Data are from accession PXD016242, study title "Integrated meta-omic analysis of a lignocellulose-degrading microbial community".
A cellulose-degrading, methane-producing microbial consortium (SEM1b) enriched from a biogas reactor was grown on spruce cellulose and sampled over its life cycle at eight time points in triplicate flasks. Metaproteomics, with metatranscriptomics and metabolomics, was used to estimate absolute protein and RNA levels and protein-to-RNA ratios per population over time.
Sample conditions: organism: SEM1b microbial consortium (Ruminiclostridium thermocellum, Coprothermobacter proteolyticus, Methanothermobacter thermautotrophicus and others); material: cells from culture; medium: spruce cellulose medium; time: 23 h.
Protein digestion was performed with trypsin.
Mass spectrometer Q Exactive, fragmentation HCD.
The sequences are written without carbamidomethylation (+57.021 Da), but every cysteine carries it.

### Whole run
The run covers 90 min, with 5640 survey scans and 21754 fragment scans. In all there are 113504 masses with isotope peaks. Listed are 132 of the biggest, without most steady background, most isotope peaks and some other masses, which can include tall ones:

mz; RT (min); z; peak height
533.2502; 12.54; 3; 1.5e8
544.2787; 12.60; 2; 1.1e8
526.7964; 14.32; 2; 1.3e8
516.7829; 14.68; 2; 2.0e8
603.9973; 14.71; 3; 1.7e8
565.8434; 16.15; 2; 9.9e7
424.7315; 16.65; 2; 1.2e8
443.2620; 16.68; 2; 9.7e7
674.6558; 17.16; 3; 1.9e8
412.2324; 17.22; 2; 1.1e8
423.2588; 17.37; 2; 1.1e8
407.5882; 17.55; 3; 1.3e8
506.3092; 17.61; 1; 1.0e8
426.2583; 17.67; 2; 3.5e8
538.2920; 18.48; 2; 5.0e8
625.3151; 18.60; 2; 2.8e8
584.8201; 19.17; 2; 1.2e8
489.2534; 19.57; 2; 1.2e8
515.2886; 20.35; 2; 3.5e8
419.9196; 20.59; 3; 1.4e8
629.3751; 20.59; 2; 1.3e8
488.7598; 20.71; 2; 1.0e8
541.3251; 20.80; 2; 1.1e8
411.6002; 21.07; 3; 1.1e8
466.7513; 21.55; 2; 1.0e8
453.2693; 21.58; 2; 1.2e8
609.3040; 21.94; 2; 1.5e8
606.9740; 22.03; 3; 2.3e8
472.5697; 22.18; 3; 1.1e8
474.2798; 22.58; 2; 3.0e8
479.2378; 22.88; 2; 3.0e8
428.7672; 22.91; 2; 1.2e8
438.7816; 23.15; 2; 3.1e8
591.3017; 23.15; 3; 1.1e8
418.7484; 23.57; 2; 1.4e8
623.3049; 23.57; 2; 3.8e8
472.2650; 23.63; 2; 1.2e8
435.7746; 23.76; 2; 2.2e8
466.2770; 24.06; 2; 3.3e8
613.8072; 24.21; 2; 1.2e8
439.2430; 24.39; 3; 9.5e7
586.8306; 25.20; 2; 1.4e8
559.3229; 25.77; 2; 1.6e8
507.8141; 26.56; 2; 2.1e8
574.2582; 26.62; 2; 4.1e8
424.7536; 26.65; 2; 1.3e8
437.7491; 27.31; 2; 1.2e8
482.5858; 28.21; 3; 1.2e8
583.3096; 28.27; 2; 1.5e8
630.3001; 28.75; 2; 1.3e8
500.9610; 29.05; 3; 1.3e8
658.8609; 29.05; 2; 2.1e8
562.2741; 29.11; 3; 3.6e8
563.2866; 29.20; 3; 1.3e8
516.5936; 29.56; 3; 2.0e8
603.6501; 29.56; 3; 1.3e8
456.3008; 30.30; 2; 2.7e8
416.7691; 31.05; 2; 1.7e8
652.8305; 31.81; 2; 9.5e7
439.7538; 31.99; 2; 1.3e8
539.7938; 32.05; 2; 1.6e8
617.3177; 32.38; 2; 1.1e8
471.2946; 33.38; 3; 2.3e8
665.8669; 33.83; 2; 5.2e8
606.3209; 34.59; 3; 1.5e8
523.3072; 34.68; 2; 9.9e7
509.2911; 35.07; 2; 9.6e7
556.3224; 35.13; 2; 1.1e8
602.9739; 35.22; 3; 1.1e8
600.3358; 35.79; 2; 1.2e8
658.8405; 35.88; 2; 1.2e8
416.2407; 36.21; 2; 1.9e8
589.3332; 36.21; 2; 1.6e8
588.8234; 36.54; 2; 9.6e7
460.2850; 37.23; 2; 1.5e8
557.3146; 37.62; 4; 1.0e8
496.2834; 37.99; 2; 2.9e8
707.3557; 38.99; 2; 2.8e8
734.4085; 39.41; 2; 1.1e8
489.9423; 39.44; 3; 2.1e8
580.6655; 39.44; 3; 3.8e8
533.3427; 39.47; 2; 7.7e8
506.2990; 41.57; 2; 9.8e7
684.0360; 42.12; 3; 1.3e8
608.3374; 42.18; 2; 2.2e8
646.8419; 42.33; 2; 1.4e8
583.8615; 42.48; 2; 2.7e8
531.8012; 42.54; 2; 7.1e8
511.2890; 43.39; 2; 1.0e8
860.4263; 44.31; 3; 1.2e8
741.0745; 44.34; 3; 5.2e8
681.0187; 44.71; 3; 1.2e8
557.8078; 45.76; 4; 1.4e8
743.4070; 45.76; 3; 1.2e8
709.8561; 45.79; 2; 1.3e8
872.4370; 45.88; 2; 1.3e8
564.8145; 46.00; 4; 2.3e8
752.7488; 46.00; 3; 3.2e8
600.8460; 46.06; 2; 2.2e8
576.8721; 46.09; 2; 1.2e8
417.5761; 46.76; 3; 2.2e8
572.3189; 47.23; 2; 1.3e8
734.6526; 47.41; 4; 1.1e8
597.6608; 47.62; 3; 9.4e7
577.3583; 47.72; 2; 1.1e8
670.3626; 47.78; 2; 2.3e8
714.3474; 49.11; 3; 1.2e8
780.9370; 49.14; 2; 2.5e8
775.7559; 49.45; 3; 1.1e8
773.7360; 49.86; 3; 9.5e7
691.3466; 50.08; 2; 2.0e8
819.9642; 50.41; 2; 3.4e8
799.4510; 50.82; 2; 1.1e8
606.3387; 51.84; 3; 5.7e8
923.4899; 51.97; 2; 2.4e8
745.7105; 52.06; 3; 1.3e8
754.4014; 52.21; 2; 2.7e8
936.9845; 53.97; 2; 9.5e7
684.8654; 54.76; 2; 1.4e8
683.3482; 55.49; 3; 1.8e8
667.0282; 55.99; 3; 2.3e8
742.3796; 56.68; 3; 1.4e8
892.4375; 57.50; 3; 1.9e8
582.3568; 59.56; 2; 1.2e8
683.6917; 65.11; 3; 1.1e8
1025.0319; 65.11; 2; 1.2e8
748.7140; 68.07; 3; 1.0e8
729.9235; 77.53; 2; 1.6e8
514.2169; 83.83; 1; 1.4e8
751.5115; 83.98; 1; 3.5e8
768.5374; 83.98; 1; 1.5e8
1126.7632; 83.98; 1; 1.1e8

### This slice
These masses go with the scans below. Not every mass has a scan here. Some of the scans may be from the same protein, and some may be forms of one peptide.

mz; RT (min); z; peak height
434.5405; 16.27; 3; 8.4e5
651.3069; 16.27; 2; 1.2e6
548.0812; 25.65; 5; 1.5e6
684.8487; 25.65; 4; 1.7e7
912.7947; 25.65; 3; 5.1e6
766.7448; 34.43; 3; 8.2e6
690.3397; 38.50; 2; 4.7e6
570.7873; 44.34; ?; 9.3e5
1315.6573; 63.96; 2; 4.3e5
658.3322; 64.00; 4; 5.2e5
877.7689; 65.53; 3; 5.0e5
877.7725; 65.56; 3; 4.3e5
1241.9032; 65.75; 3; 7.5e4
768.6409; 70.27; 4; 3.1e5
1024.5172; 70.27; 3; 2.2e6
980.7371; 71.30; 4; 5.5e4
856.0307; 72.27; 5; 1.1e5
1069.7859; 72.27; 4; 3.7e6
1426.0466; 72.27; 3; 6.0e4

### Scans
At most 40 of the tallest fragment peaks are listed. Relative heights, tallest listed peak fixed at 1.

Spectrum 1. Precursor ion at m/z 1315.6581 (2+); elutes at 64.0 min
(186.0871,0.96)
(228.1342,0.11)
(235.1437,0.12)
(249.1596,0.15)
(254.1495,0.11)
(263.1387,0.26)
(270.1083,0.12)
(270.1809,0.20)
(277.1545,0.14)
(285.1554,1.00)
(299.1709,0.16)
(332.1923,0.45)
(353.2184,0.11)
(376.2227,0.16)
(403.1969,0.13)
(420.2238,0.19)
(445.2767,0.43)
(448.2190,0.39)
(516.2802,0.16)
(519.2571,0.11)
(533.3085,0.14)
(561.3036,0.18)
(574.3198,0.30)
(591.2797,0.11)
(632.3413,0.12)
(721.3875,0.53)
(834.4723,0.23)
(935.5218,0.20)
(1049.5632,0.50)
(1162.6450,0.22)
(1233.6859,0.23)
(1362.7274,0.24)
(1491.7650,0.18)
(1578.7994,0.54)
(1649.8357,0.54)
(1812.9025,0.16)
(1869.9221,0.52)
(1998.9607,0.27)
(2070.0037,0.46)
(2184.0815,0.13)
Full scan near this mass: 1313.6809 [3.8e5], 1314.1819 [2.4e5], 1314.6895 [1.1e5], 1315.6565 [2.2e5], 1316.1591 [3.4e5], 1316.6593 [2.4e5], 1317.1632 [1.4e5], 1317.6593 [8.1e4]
Fragment annotation: 332.1923 is y3+ +GQK; 445.2767 is y4+ +L; 574.3198 is y5+ +E; 721.3875 is y6+ +F; 834.4723 is y7+ +L; 935.5218 is y8+ +T; 1049.5632 is y9+ +N; 1162.6450 is y10+ +I; 1233.6859 is y11+ +A; 1362.7274 is y12+ +E; 1491.7650 is y13+ +E; 1578.7994 is y14+ +S; 1649.8357 is y15+ +A; 1812.9025 is y16+ +Y; 1869.9221 is y17+ +G; 1998.9607 is y18+ +E; 2070.0037 is y19+ +A; 186.0871 is b2+ +GQ; 285.1554 is b3+ +V; 448.2190 is b4+ +Y; 561.3036 is b5+ +I; 632.3413 is b6+ +A; 420.2238 is a4+; 533.3085 is a5+; 228.1342 is QV internal; 235.1437 is VY-CO internal; 249.1596 is YI-CO internal; 263.1387 is VY internal; 277.1545 is YI internal; 299.1709 is AIN internal; 376.2227 is VYI internal
Top candidate: GQVYIAEGYASEEAINTLFELGQK (99%)

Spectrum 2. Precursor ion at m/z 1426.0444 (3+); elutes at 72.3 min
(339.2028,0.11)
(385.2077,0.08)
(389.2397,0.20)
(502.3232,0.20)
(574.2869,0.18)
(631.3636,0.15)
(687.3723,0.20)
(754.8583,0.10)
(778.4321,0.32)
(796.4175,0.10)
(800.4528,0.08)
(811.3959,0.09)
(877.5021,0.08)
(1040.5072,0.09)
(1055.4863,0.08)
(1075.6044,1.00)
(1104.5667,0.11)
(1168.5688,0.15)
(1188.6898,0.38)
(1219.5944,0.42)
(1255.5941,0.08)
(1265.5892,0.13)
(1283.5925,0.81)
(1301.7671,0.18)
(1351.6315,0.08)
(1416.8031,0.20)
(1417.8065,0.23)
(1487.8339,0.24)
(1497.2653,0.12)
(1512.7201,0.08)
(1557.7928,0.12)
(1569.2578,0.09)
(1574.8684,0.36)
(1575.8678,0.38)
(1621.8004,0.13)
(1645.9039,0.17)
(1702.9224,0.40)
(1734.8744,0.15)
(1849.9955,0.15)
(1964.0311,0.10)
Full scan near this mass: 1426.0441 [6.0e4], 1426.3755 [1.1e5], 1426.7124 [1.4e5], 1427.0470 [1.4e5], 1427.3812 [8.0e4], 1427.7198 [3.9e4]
Fragment annotation: 389.2397 is y3+ +LEK; 502.3232 is y4+ +I; 631.3636 is y5+ +E; 778.4321 is y6+ +F; 877.5021 is y7+ +V; 1075.6044 is y9+ +PT; 1188.6898 is y10+ +L; 1301.7671 is y11+ +I; 1416.8031 is y12+ +D; 1487.8339 is y13+ +A; 1574.8684 is y14+ +S; 1645.9039 is y15+ +A; 1702.9224 is y16+ +G; 1849.9955 is y17+ +F; 1964.0311 is y18+ +N; 1497.2653 is y29++; 385.2077 is b4+; 1055.4863 is b9+; 1168.5688 is b10+ +L; 1283.5925 is b11+ +D; 754.8583 is b14++ +PGA; 1621.8004 is b15+ +L; 811.3959 is b15++; 1734.8744 is b16+ +L; 1351.6315 is b26++; 1104.5667 is b10-CH4SO+; 1219.5944 is b11-CH4SO+; 1265.5892 is b11-H2O+; 1557.7928 is b15-CH4SO+; 1255.5941 is a11+; 339.2028 is PGAL internal; 574.2869 is PTVFE internal; 687.3723 is PTVFEI internal; 1417.8065 is y12+ isotope; 1575.8678 is y14+ isotope
Top candidate: VGIDKM[Oxidation]EEHLDPGALLGTADSM[Oxidation]NFGASADILPTVFEILEK (99%)

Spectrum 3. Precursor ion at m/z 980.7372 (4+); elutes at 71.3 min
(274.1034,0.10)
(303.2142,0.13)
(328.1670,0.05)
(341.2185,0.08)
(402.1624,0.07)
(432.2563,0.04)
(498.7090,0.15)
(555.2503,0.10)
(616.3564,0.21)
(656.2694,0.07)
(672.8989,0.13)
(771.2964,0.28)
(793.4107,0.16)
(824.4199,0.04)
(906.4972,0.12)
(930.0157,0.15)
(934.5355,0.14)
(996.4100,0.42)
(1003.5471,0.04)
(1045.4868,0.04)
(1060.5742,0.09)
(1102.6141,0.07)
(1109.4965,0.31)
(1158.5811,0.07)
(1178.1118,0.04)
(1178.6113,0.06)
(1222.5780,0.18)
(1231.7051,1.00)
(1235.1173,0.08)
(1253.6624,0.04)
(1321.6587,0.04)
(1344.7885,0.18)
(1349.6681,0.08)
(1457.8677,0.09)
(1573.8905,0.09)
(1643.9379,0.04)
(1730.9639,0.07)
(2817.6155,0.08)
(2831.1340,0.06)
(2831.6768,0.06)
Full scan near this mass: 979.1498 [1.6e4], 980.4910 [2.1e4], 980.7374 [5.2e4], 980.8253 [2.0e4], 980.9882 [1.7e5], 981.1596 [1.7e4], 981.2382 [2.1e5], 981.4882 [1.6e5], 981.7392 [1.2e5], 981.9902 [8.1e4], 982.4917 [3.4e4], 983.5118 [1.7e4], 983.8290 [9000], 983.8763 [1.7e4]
Fragment annotation: 303.2142 is y2+ +KR; 432.2563 is y3+ +E; 934.5355 is y7+; 1231.7051 is y10+ +PTV; 616.3564 is y10++; 1344.7885 is y11+ +L; 672.8989 is y11++; 1457.8677 is y12+ +I; 1643.9379 is y14+ +AD; 1730.9639 is y15+ +S; 930.0157 is y17++ +GA; 1003.5471 is y18++ +F; 1060.5742 is y19++ +N; 1235.1173 is y22++ +DSM[Oxidation]; 1349.6681 is y25++ +GTA; 656.2694 is b5+; 771.2964 is b6+ +D; 996.4100 is b9+ +PGA; 498.7090 is b9++; 1109.4965 is b10+ +L; 555.2503 is b10++; 1222.5780 is b11+ +L; 1158.5811 is b11-CH4SO+; 274.1034 is ADS internal
Top candidate: M[Oxidation]EEHLDPGALLGTADSM[Oxidation]NFGASADILPTVFEILEKR (90%)

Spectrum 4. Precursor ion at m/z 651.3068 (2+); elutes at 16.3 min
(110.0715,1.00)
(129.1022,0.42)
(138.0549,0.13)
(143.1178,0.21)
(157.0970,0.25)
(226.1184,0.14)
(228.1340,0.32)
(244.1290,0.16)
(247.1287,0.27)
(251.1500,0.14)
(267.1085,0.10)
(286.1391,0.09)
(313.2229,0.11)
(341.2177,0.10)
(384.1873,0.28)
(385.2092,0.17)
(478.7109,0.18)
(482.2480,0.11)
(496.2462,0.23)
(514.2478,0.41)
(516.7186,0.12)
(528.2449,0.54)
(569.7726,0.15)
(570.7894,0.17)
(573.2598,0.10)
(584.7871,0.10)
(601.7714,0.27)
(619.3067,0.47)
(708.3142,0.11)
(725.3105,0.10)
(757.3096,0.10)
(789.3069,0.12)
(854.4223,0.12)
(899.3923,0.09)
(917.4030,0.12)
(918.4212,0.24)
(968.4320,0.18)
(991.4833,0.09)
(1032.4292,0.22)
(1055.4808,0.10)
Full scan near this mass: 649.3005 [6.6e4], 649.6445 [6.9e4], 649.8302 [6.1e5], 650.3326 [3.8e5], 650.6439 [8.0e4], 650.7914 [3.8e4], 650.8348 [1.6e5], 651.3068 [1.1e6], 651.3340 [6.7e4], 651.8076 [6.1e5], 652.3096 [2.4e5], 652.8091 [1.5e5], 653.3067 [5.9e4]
Fragment annotation: 247.1287 is y2+ +LD; 384.1873 is y3+ +H; 789.3069 is y6+ +M[Oxidation]EE; 917.4030 is y7+ +K; 1032.4292 is y8+ +D; 516.7186 is y8++; 573.2598 is y9++ +I; 601.7714 is y10++ +G; 157.0970 is b2+ +VG; 385.2092 is b4+ +ID; 918.4212 is b8+; 1055.4808 is b9+ +H; 528.2449 is b9++; 584.7871 is b10++ +L; 725.3105 is y6-CH4SO+; 899.3923 is y7-H2O+; 968.4320 is y8-CH4SO+; 569.7726 is y10-CH4SO++; 854.4223 is b8-CH4SO+; 991.4833 is b9-CH4SO+; 129.1022 is a2+; 619.3067 is prec-CH4SO++; 244.1290 is DK internal; 251.1500 is HL internal; 267.1085 is EH internal; 286.1391 is GID internal; 110.0715 is immonium H
Top candidate: VGIDKM[Oxidation]EEHLD (99%)

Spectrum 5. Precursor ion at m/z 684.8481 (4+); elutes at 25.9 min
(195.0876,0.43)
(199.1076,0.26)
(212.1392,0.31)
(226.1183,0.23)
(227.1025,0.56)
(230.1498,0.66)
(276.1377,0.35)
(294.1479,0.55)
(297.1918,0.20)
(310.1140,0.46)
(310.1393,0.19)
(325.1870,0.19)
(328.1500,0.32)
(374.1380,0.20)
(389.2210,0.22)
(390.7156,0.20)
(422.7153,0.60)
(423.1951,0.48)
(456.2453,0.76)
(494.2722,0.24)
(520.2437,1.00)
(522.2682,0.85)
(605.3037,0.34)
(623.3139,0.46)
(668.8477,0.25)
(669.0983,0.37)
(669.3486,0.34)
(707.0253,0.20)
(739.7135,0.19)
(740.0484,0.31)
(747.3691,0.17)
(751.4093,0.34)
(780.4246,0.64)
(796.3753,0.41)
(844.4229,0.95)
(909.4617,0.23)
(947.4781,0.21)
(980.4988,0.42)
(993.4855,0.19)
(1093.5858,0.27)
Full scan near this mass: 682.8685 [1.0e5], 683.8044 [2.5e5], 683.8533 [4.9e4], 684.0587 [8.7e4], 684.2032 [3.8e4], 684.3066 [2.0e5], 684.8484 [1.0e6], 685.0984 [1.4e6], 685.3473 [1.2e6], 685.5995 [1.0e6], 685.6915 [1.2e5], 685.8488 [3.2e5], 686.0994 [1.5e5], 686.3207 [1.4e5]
Fragment annotation: 294.1479 is y2+ +M[Oxidation]K; 520.2437 is y4+ +PE; 747.3691 is y7+ +GAV; 844.4229 is y8+ +P; 422.7153 is y8++; 993.4855 is y18++; 195.0876 is b2+ +HG; 310.1140 is b3+ +D; 423.1951 is b4+ +L; 522.2682 is b5+ +V; 623.3139 is b6+ +T; 751.4093 is b7+ +K; 739.7135 is b21+++; 230.1498 is y2-CH4SO+; 276.1377 is y2-H2O+; 456.2453 is y4-CH4SO+; 780.4246 is y8-CH4SO+; 390.7156 is y8-CH4SO++; 605.3037 is b6-H2O+; 494.2722 is a5+; 668.8477 is prec-CH4SO++++; 199.1076 is PE-CO internal; 226.1183 is PGA internal; 227.1025 is PE internal; 310.1393 is PET-H2O internal; 325.1870 is PGAV internal; 328.1500 is PET internal; 374.1380 is PEM[Oxidation] internal; 669.0983 is prec-CH4SO++++ isotope; 669.3486 is prec-CH4SO++++ 2nd isotope; 740.0484 is b21+++ isotope
Top candidate: HGDLVTKPETLNVTSYHPGAVPEM[Oxidation]K (90%)

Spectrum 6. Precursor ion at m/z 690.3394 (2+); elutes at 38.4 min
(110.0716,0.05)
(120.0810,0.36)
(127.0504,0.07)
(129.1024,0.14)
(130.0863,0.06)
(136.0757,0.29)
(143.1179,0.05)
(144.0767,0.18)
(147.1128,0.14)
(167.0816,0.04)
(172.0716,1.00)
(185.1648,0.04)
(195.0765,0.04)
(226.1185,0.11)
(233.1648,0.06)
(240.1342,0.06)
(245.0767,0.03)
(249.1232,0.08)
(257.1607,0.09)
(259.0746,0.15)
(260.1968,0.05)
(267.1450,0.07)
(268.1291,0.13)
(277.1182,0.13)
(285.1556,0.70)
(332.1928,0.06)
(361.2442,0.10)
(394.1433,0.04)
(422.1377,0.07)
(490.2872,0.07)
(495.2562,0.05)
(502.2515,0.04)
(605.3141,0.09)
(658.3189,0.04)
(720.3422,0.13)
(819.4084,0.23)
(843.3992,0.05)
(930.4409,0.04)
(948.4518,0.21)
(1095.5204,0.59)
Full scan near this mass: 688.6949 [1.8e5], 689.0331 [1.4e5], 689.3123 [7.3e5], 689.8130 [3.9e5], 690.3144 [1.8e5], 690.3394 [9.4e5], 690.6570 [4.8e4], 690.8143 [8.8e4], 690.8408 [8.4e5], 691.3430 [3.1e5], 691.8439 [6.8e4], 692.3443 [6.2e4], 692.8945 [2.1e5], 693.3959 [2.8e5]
Fragment annotation: 147.1128 is y1+ +K; 260.1968 is y2+ +L; 361.2442 is y3+ +T; 490.2872 is y4+ +E; 605.3141 is y5+ +D; 720.3422 is y6+ +D; 819.4084 is y7+ +V; 948.4518 is y8+ +E; 1095.5204 is y9+ +F; 172.0716 is b2+ +NG; 285.1556 is b3+ +I; 129.1024 is y1-H2O+; 130.0863 is y1-NH3+; 930.4409 is y8-H2O+; 267.1450 is b3-H2O+; 268.1291 is b3-NH3+; 144.0767 is a2+; 257.1607 is a3+; 245.0767 is DE internal; 249.1232 is FE-CO internal; 277.1182 is FE internal; 120.0810 is immonium F
Top candidate: NGIFEVDDETLK (99%)

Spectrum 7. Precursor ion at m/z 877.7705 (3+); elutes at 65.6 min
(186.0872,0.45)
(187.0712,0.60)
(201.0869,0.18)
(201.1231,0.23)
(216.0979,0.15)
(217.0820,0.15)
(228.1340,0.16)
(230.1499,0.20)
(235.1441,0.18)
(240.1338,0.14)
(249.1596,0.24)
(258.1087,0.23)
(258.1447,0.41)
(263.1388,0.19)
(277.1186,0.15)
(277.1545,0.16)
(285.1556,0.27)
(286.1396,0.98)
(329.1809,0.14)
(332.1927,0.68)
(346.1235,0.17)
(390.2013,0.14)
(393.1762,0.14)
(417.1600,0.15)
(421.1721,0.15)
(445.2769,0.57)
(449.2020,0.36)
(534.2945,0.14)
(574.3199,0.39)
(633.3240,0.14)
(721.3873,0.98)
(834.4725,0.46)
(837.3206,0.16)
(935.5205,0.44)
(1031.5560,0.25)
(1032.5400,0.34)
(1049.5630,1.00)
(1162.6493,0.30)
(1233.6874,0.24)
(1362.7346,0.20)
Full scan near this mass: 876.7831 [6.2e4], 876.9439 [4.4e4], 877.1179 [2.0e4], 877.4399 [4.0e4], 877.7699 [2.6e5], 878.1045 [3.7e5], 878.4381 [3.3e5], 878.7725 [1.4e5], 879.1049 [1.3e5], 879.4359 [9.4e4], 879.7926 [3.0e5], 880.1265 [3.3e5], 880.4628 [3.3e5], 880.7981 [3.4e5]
Compared with scan 1, the neutral mass is about 0.99 Da heavier. The peaks in common include that scan's y5+, y6+, y7+, y8+, y9+, y10+, y11+ and y12+. Moved by the same mass: scan 1's b2+ to 187.0712, b3+ to 286.1396, b4+ to 449.2020, b6+ to 633.3240.
Fragment annotation: 332.1927 is y3+ +GQK; 445.2769 is y4+ +L; 574.3199 is y5+ +E; 721.3873 is y6+ +F; 834.4725 is y7+ +L; 935.5205 is y8+ +T; 1049.5630 is y9+ +N; 1162.6493 is y10+ +I; 1233.6874 is y11+ +A; 1362.7346 is y12+ +E; 187.0712 is b2+ +GQ[Deamidated]; 286.1396 is b3+ +V; 449.2020 is b4+ +Y; 633.3240 is b6+ +IA; 1031.5560 is y9-H2O+; 1032.5400 is y9-NH3+; 258.1447 is a3+; 186.0872 is GQ internal; 201.0869 is AE internal; 216.0979 is NT internal; 217.0820 is SE internal; 228.1340 is IN internal; 235.1441 is VY-CO internal; 249.1596 is YI-CO internal; 258.1087 is AEG internal; 263.1388 is VY internal; 277.1186 is FE internal; 277.1545 is YI internal; 329.1809 is INT internal; 346.1235 is SEE internal; 390.2013 is LFE internal; 417.1600 is ASEE internal; 421.1721 is AEGY internal
Top candidate: GQ[Deamidated]VYIAEGYASEEAINTLFELGQK (95%)

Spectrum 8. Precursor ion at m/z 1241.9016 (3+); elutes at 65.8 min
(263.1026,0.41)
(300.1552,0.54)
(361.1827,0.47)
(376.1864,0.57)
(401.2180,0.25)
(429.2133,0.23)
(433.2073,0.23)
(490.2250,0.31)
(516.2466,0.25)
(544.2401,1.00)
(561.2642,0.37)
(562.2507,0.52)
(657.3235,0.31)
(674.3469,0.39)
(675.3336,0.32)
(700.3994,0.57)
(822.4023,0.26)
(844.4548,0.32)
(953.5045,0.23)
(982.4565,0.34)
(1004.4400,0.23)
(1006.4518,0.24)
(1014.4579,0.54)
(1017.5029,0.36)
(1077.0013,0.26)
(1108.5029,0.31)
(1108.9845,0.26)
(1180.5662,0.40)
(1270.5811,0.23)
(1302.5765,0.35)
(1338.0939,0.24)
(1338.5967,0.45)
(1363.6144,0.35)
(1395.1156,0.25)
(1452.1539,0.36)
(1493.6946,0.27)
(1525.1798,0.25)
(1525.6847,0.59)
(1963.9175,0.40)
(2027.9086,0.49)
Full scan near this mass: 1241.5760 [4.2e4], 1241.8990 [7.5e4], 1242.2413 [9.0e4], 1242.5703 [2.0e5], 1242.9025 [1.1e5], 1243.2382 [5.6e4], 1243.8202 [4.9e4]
Fragment annotation: 361.1827 is y3+ +GER; 490.2250 is y4+ +E; 561.2642 is y5+ +A; 674.3469 is y6+ +L; 844.4548 is y8+ +GI; 1006.4518 is y19++; 300.1552 is b3+ +EGL; 562.2507 is b5+ +FD; 675.3336 is b6+ +I; 822.4023 is b7+ +F; 429.2133 is b4-H2O+; 544.2401 is b5-H2O+; 657.3235 is b6-H2O+; 376.1864 is LFD internal; 433.2073 is GLFD internal
Top candidate: EGLFDIFIEAGCAVSTPTCGPCLGGHMGILAEGER via the M+2 peak (90%)

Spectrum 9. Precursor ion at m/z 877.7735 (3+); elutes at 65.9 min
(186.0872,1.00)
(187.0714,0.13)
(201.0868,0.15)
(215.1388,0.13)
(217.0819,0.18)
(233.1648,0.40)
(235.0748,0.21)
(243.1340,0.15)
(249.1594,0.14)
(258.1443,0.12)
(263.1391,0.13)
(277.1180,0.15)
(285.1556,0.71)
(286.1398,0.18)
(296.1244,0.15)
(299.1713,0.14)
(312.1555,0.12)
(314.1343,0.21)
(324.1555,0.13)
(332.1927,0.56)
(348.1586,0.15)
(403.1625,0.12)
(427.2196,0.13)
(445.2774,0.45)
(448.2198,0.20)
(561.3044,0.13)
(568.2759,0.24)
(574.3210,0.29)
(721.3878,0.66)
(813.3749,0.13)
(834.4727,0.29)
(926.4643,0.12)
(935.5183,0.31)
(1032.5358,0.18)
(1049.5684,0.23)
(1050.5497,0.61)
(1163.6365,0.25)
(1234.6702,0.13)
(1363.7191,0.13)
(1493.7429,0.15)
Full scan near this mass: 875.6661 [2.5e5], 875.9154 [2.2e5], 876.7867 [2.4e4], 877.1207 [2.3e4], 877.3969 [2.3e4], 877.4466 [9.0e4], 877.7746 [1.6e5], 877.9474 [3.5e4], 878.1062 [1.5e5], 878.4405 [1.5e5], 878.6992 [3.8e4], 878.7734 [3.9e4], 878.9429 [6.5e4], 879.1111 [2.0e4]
The same precursor as scan 7 and at about the same time. A modification may sit on another residue here, which would move the fragments between the two sites. The peaks in common include scan 7's y3+, y4+, y5+, y6+, y7+ and y8+.
Fragment annotation: 332.1927 is y3+ +GQK; 445.2774 is y4+ +L; 574.3210 is y5+ +E; 721.3878 is y6+ +F; 834.4727 is y7+ +L; 935.5183 is y8+ +T; 1050.5497 is y9+ +N[Deamidated]; 1163.6365 is y10+ +I; 1234.6702 is y11+ +A; 1363.7191 is y12+ +E; 186.0872 is b2+ +GQ; 285.1556 is b3+ +V; 448.2198 is b4+ +Y; 561.3044 is b5+ +I; 258.1443 is y2-NH3+; 1032.5358 is y9-H2O+; 187.0714 is EG internal; 201.0868 is AE internal; 215.1388 is TL internal; 217.0819 is SE internal; 243.1340 is EL internal; 263.1391 is VY internal; 277.1180 is FE internal; 299.1713 is LGQ internal
Top candidate: GQVYIAEGYASEEAIN[Deamidated]TLFELGQK (98%)

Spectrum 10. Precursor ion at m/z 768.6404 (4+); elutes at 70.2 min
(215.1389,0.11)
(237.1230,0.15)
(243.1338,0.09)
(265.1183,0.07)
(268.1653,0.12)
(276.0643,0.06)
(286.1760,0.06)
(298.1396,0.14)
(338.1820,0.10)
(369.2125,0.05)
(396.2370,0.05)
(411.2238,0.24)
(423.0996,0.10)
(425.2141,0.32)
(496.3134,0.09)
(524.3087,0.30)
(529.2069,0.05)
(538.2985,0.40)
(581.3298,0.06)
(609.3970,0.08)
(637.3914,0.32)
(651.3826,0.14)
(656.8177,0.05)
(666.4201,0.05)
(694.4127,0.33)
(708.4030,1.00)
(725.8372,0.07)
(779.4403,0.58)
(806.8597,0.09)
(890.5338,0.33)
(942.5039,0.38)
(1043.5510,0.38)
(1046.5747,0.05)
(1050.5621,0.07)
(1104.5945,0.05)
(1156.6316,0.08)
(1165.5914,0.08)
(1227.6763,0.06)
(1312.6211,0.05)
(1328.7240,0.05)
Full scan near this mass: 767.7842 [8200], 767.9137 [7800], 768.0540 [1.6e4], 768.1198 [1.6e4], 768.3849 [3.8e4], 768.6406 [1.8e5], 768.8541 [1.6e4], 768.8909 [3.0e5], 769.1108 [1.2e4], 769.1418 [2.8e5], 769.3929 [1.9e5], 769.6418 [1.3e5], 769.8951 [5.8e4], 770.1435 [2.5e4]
Fragment annotation: 338.1820 is y2+ +YR; 425.2141 is y3+ +S; 538.2985 is y4+ +L; 651.3826 is y5+ +I; 708.4030 is y6+ +G; 779.4403 is y7+ +A; 942.5039 is y8+ +Y; 1043.5510 is y9+ +T; 1156.6316 is y10+ +I; 1227.6763 is y11+ +A; 1328.7240 is y12+ +T; 411.2238 is b4+; 524.3087 is b5+ +L; 637.3914 is b6+ +L; 694.4127 is b7+ +G; 890.5338 is b9+ +PV; 1050.5621 is b10+ +C; 1165.5914 is b11+ +D; 1312.6211 is b12+ +M[Oxidation]; 496.3134 is a5+; 609.3970 is a6+; 666.4201 is a7+; 215.1389 is LT internal; 237.1230 is TY-CO internal; 243.1338 is EL internal; 265.1183 is TY internal; 268.1653 is LGP internal; 276.0643 is CD internal; 286.1760 is ALT internal; 298.1396 is PAE internal; 423.0996 is CDM[Oxidation] internal; 581.3298 is PAELLG internal
Top candidate: LPAELLGPVCDM[Oxidation]CSALTAITYAGILSYR (99%)

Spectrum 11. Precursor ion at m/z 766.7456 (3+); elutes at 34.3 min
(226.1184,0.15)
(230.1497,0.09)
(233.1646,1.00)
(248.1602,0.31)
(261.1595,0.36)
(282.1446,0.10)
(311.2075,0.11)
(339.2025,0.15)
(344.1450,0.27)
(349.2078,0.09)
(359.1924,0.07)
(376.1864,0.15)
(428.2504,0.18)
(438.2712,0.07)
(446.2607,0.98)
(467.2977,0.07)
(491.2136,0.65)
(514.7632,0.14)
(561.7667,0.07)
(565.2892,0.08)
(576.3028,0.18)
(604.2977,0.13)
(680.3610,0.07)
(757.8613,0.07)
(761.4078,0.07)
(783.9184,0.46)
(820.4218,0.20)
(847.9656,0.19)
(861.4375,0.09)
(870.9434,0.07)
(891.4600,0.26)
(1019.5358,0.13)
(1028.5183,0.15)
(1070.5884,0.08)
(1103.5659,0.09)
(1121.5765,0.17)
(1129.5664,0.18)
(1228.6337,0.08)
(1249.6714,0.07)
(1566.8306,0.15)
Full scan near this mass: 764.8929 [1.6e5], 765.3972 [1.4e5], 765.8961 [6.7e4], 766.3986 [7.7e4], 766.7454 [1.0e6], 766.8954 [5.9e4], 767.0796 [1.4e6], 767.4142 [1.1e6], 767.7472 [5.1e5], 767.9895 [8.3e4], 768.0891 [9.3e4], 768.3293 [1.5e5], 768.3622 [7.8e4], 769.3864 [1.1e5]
Fragment annotation: 248.1602 is y2+ +TK; 349.2078 is y3+ +T; 446.2607 is y4+ +P; 820.4218 is y7+ +CTI; 891.4600 is y8+ +A; 1028.5183 is y9+ +H; 514.7632 is y9++; 1129.5664 is y10+ +T; 565.2892 is y10++; 1228.6337 is y11+ +V; 1566.8306 is y15+; 783.9184 is y15++; 847.9656 is y16++ +K; 1019.5358 is y19++ +DDI; 261.1595 is b2+ +FI; 376.1864 is b3+ +D; 491.2136 is b4+ +D; 604.2977 is b5+ +I; 1070.5884 is b10+; 230.1497 is y2-H2O+; 428.2504 is y4-H2O+; 861.4375 is b16-H2O++; 233.1646 is a2+; 576.3028 is a5+; 226.1184 is PGA internal; 339.2025 is PGAI internal; 344.1450 is IDD internal; 438.2712 is PGAIV internal
Top candidate: FIDDIKPGAIVTHACTIPTTK (99%)

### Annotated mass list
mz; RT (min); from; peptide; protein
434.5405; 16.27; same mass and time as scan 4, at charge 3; VGIDKM[Oxidation]EEHLD; hmd
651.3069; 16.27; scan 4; VGIDKM[Oxidation]EEHLD; hmd
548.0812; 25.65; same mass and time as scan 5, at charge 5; HGDLVTKPETLNVTSYHPGAVPEM[Oxidation]K; hmd
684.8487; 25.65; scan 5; HGDLVTKPETLNVTSYHPGAVPEM[Oxidation]K; hmd
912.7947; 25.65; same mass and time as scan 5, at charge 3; HGDLVTKPETLNVTSYHPGAVPEM[Oxidation]K; hmd
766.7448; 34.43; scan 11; FIDDIKPGAIVTHACTIPTTK; hmd
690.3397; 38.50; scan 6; NGIFEVDDETLK; leuC
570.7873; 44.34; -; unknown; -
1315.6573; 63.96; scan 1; GQVYIAEGYASEEAINTLFELGQK; hmd
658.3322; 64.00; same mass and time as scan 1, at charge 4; GQVYIAEGYASEEAINTLFELGQK; hmd
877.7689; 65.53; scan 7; GQ[Deamidated]VYIAEGYASEEAINTLFELGQK; hmd
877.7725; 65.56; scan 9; GQVYIAEGYASEEAIN[Deamidated]TLFELGQK; hmd
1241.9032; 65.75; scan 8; EGLFDIFIEAGCAVSTPTCGPCLGGHMGILAEGER via the M+2 peak; leuC
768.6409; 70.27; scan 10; LPAELLGPVCDM[Oxidation]CSALTAITYAGILSYR; hmd
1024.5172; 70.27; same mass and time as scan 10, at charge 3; LPAELLGPVCDM[Oxidation]CSALTAITYAGILSYR; hmd
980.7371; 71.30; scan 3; M[Oxidation]EEHLDPGALLGTADSM[Oxidation]NFGASADILPTVFEILEKR; hmd
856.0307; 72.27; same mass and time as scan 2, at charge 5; VGIDKM[Oxidation]EEHLDPGALLGTADSM[Oxidation]NFGASADILPTVFEILEK; hmd
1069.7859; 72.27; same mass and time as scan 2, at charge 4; VGIDKM[Oxidation]EEHLDPGALLGTADSM[Oxidation]NFGASADILPTVFEILEK; hmd
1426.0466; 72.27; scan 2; VGIDKM[Oxidation]EEHLDPGALLGTADSM[Oxidation]NFGASADILPTVFEILEK; hmd

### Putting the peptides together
- Scans 1, 2, 3, 4, 5, 7, 9, 10 and 11: 7 peptides of 5,10-methenyltetrahydromethanopterin hydrogenase (hmd, O27211, Methanothermobacter thermautotrophicus). These scans cover residues 158-178, 187-235, 243-270 and 302-342 of its 344 residues.
- Scans 6 and 8: 2 peptides of 3-isopropylmalate dehydratase large subunit (leuC, L7VPK0, Thermoclostridium stercorarium). These scans cover residues 225-236 and 342-376 of its 421 residues.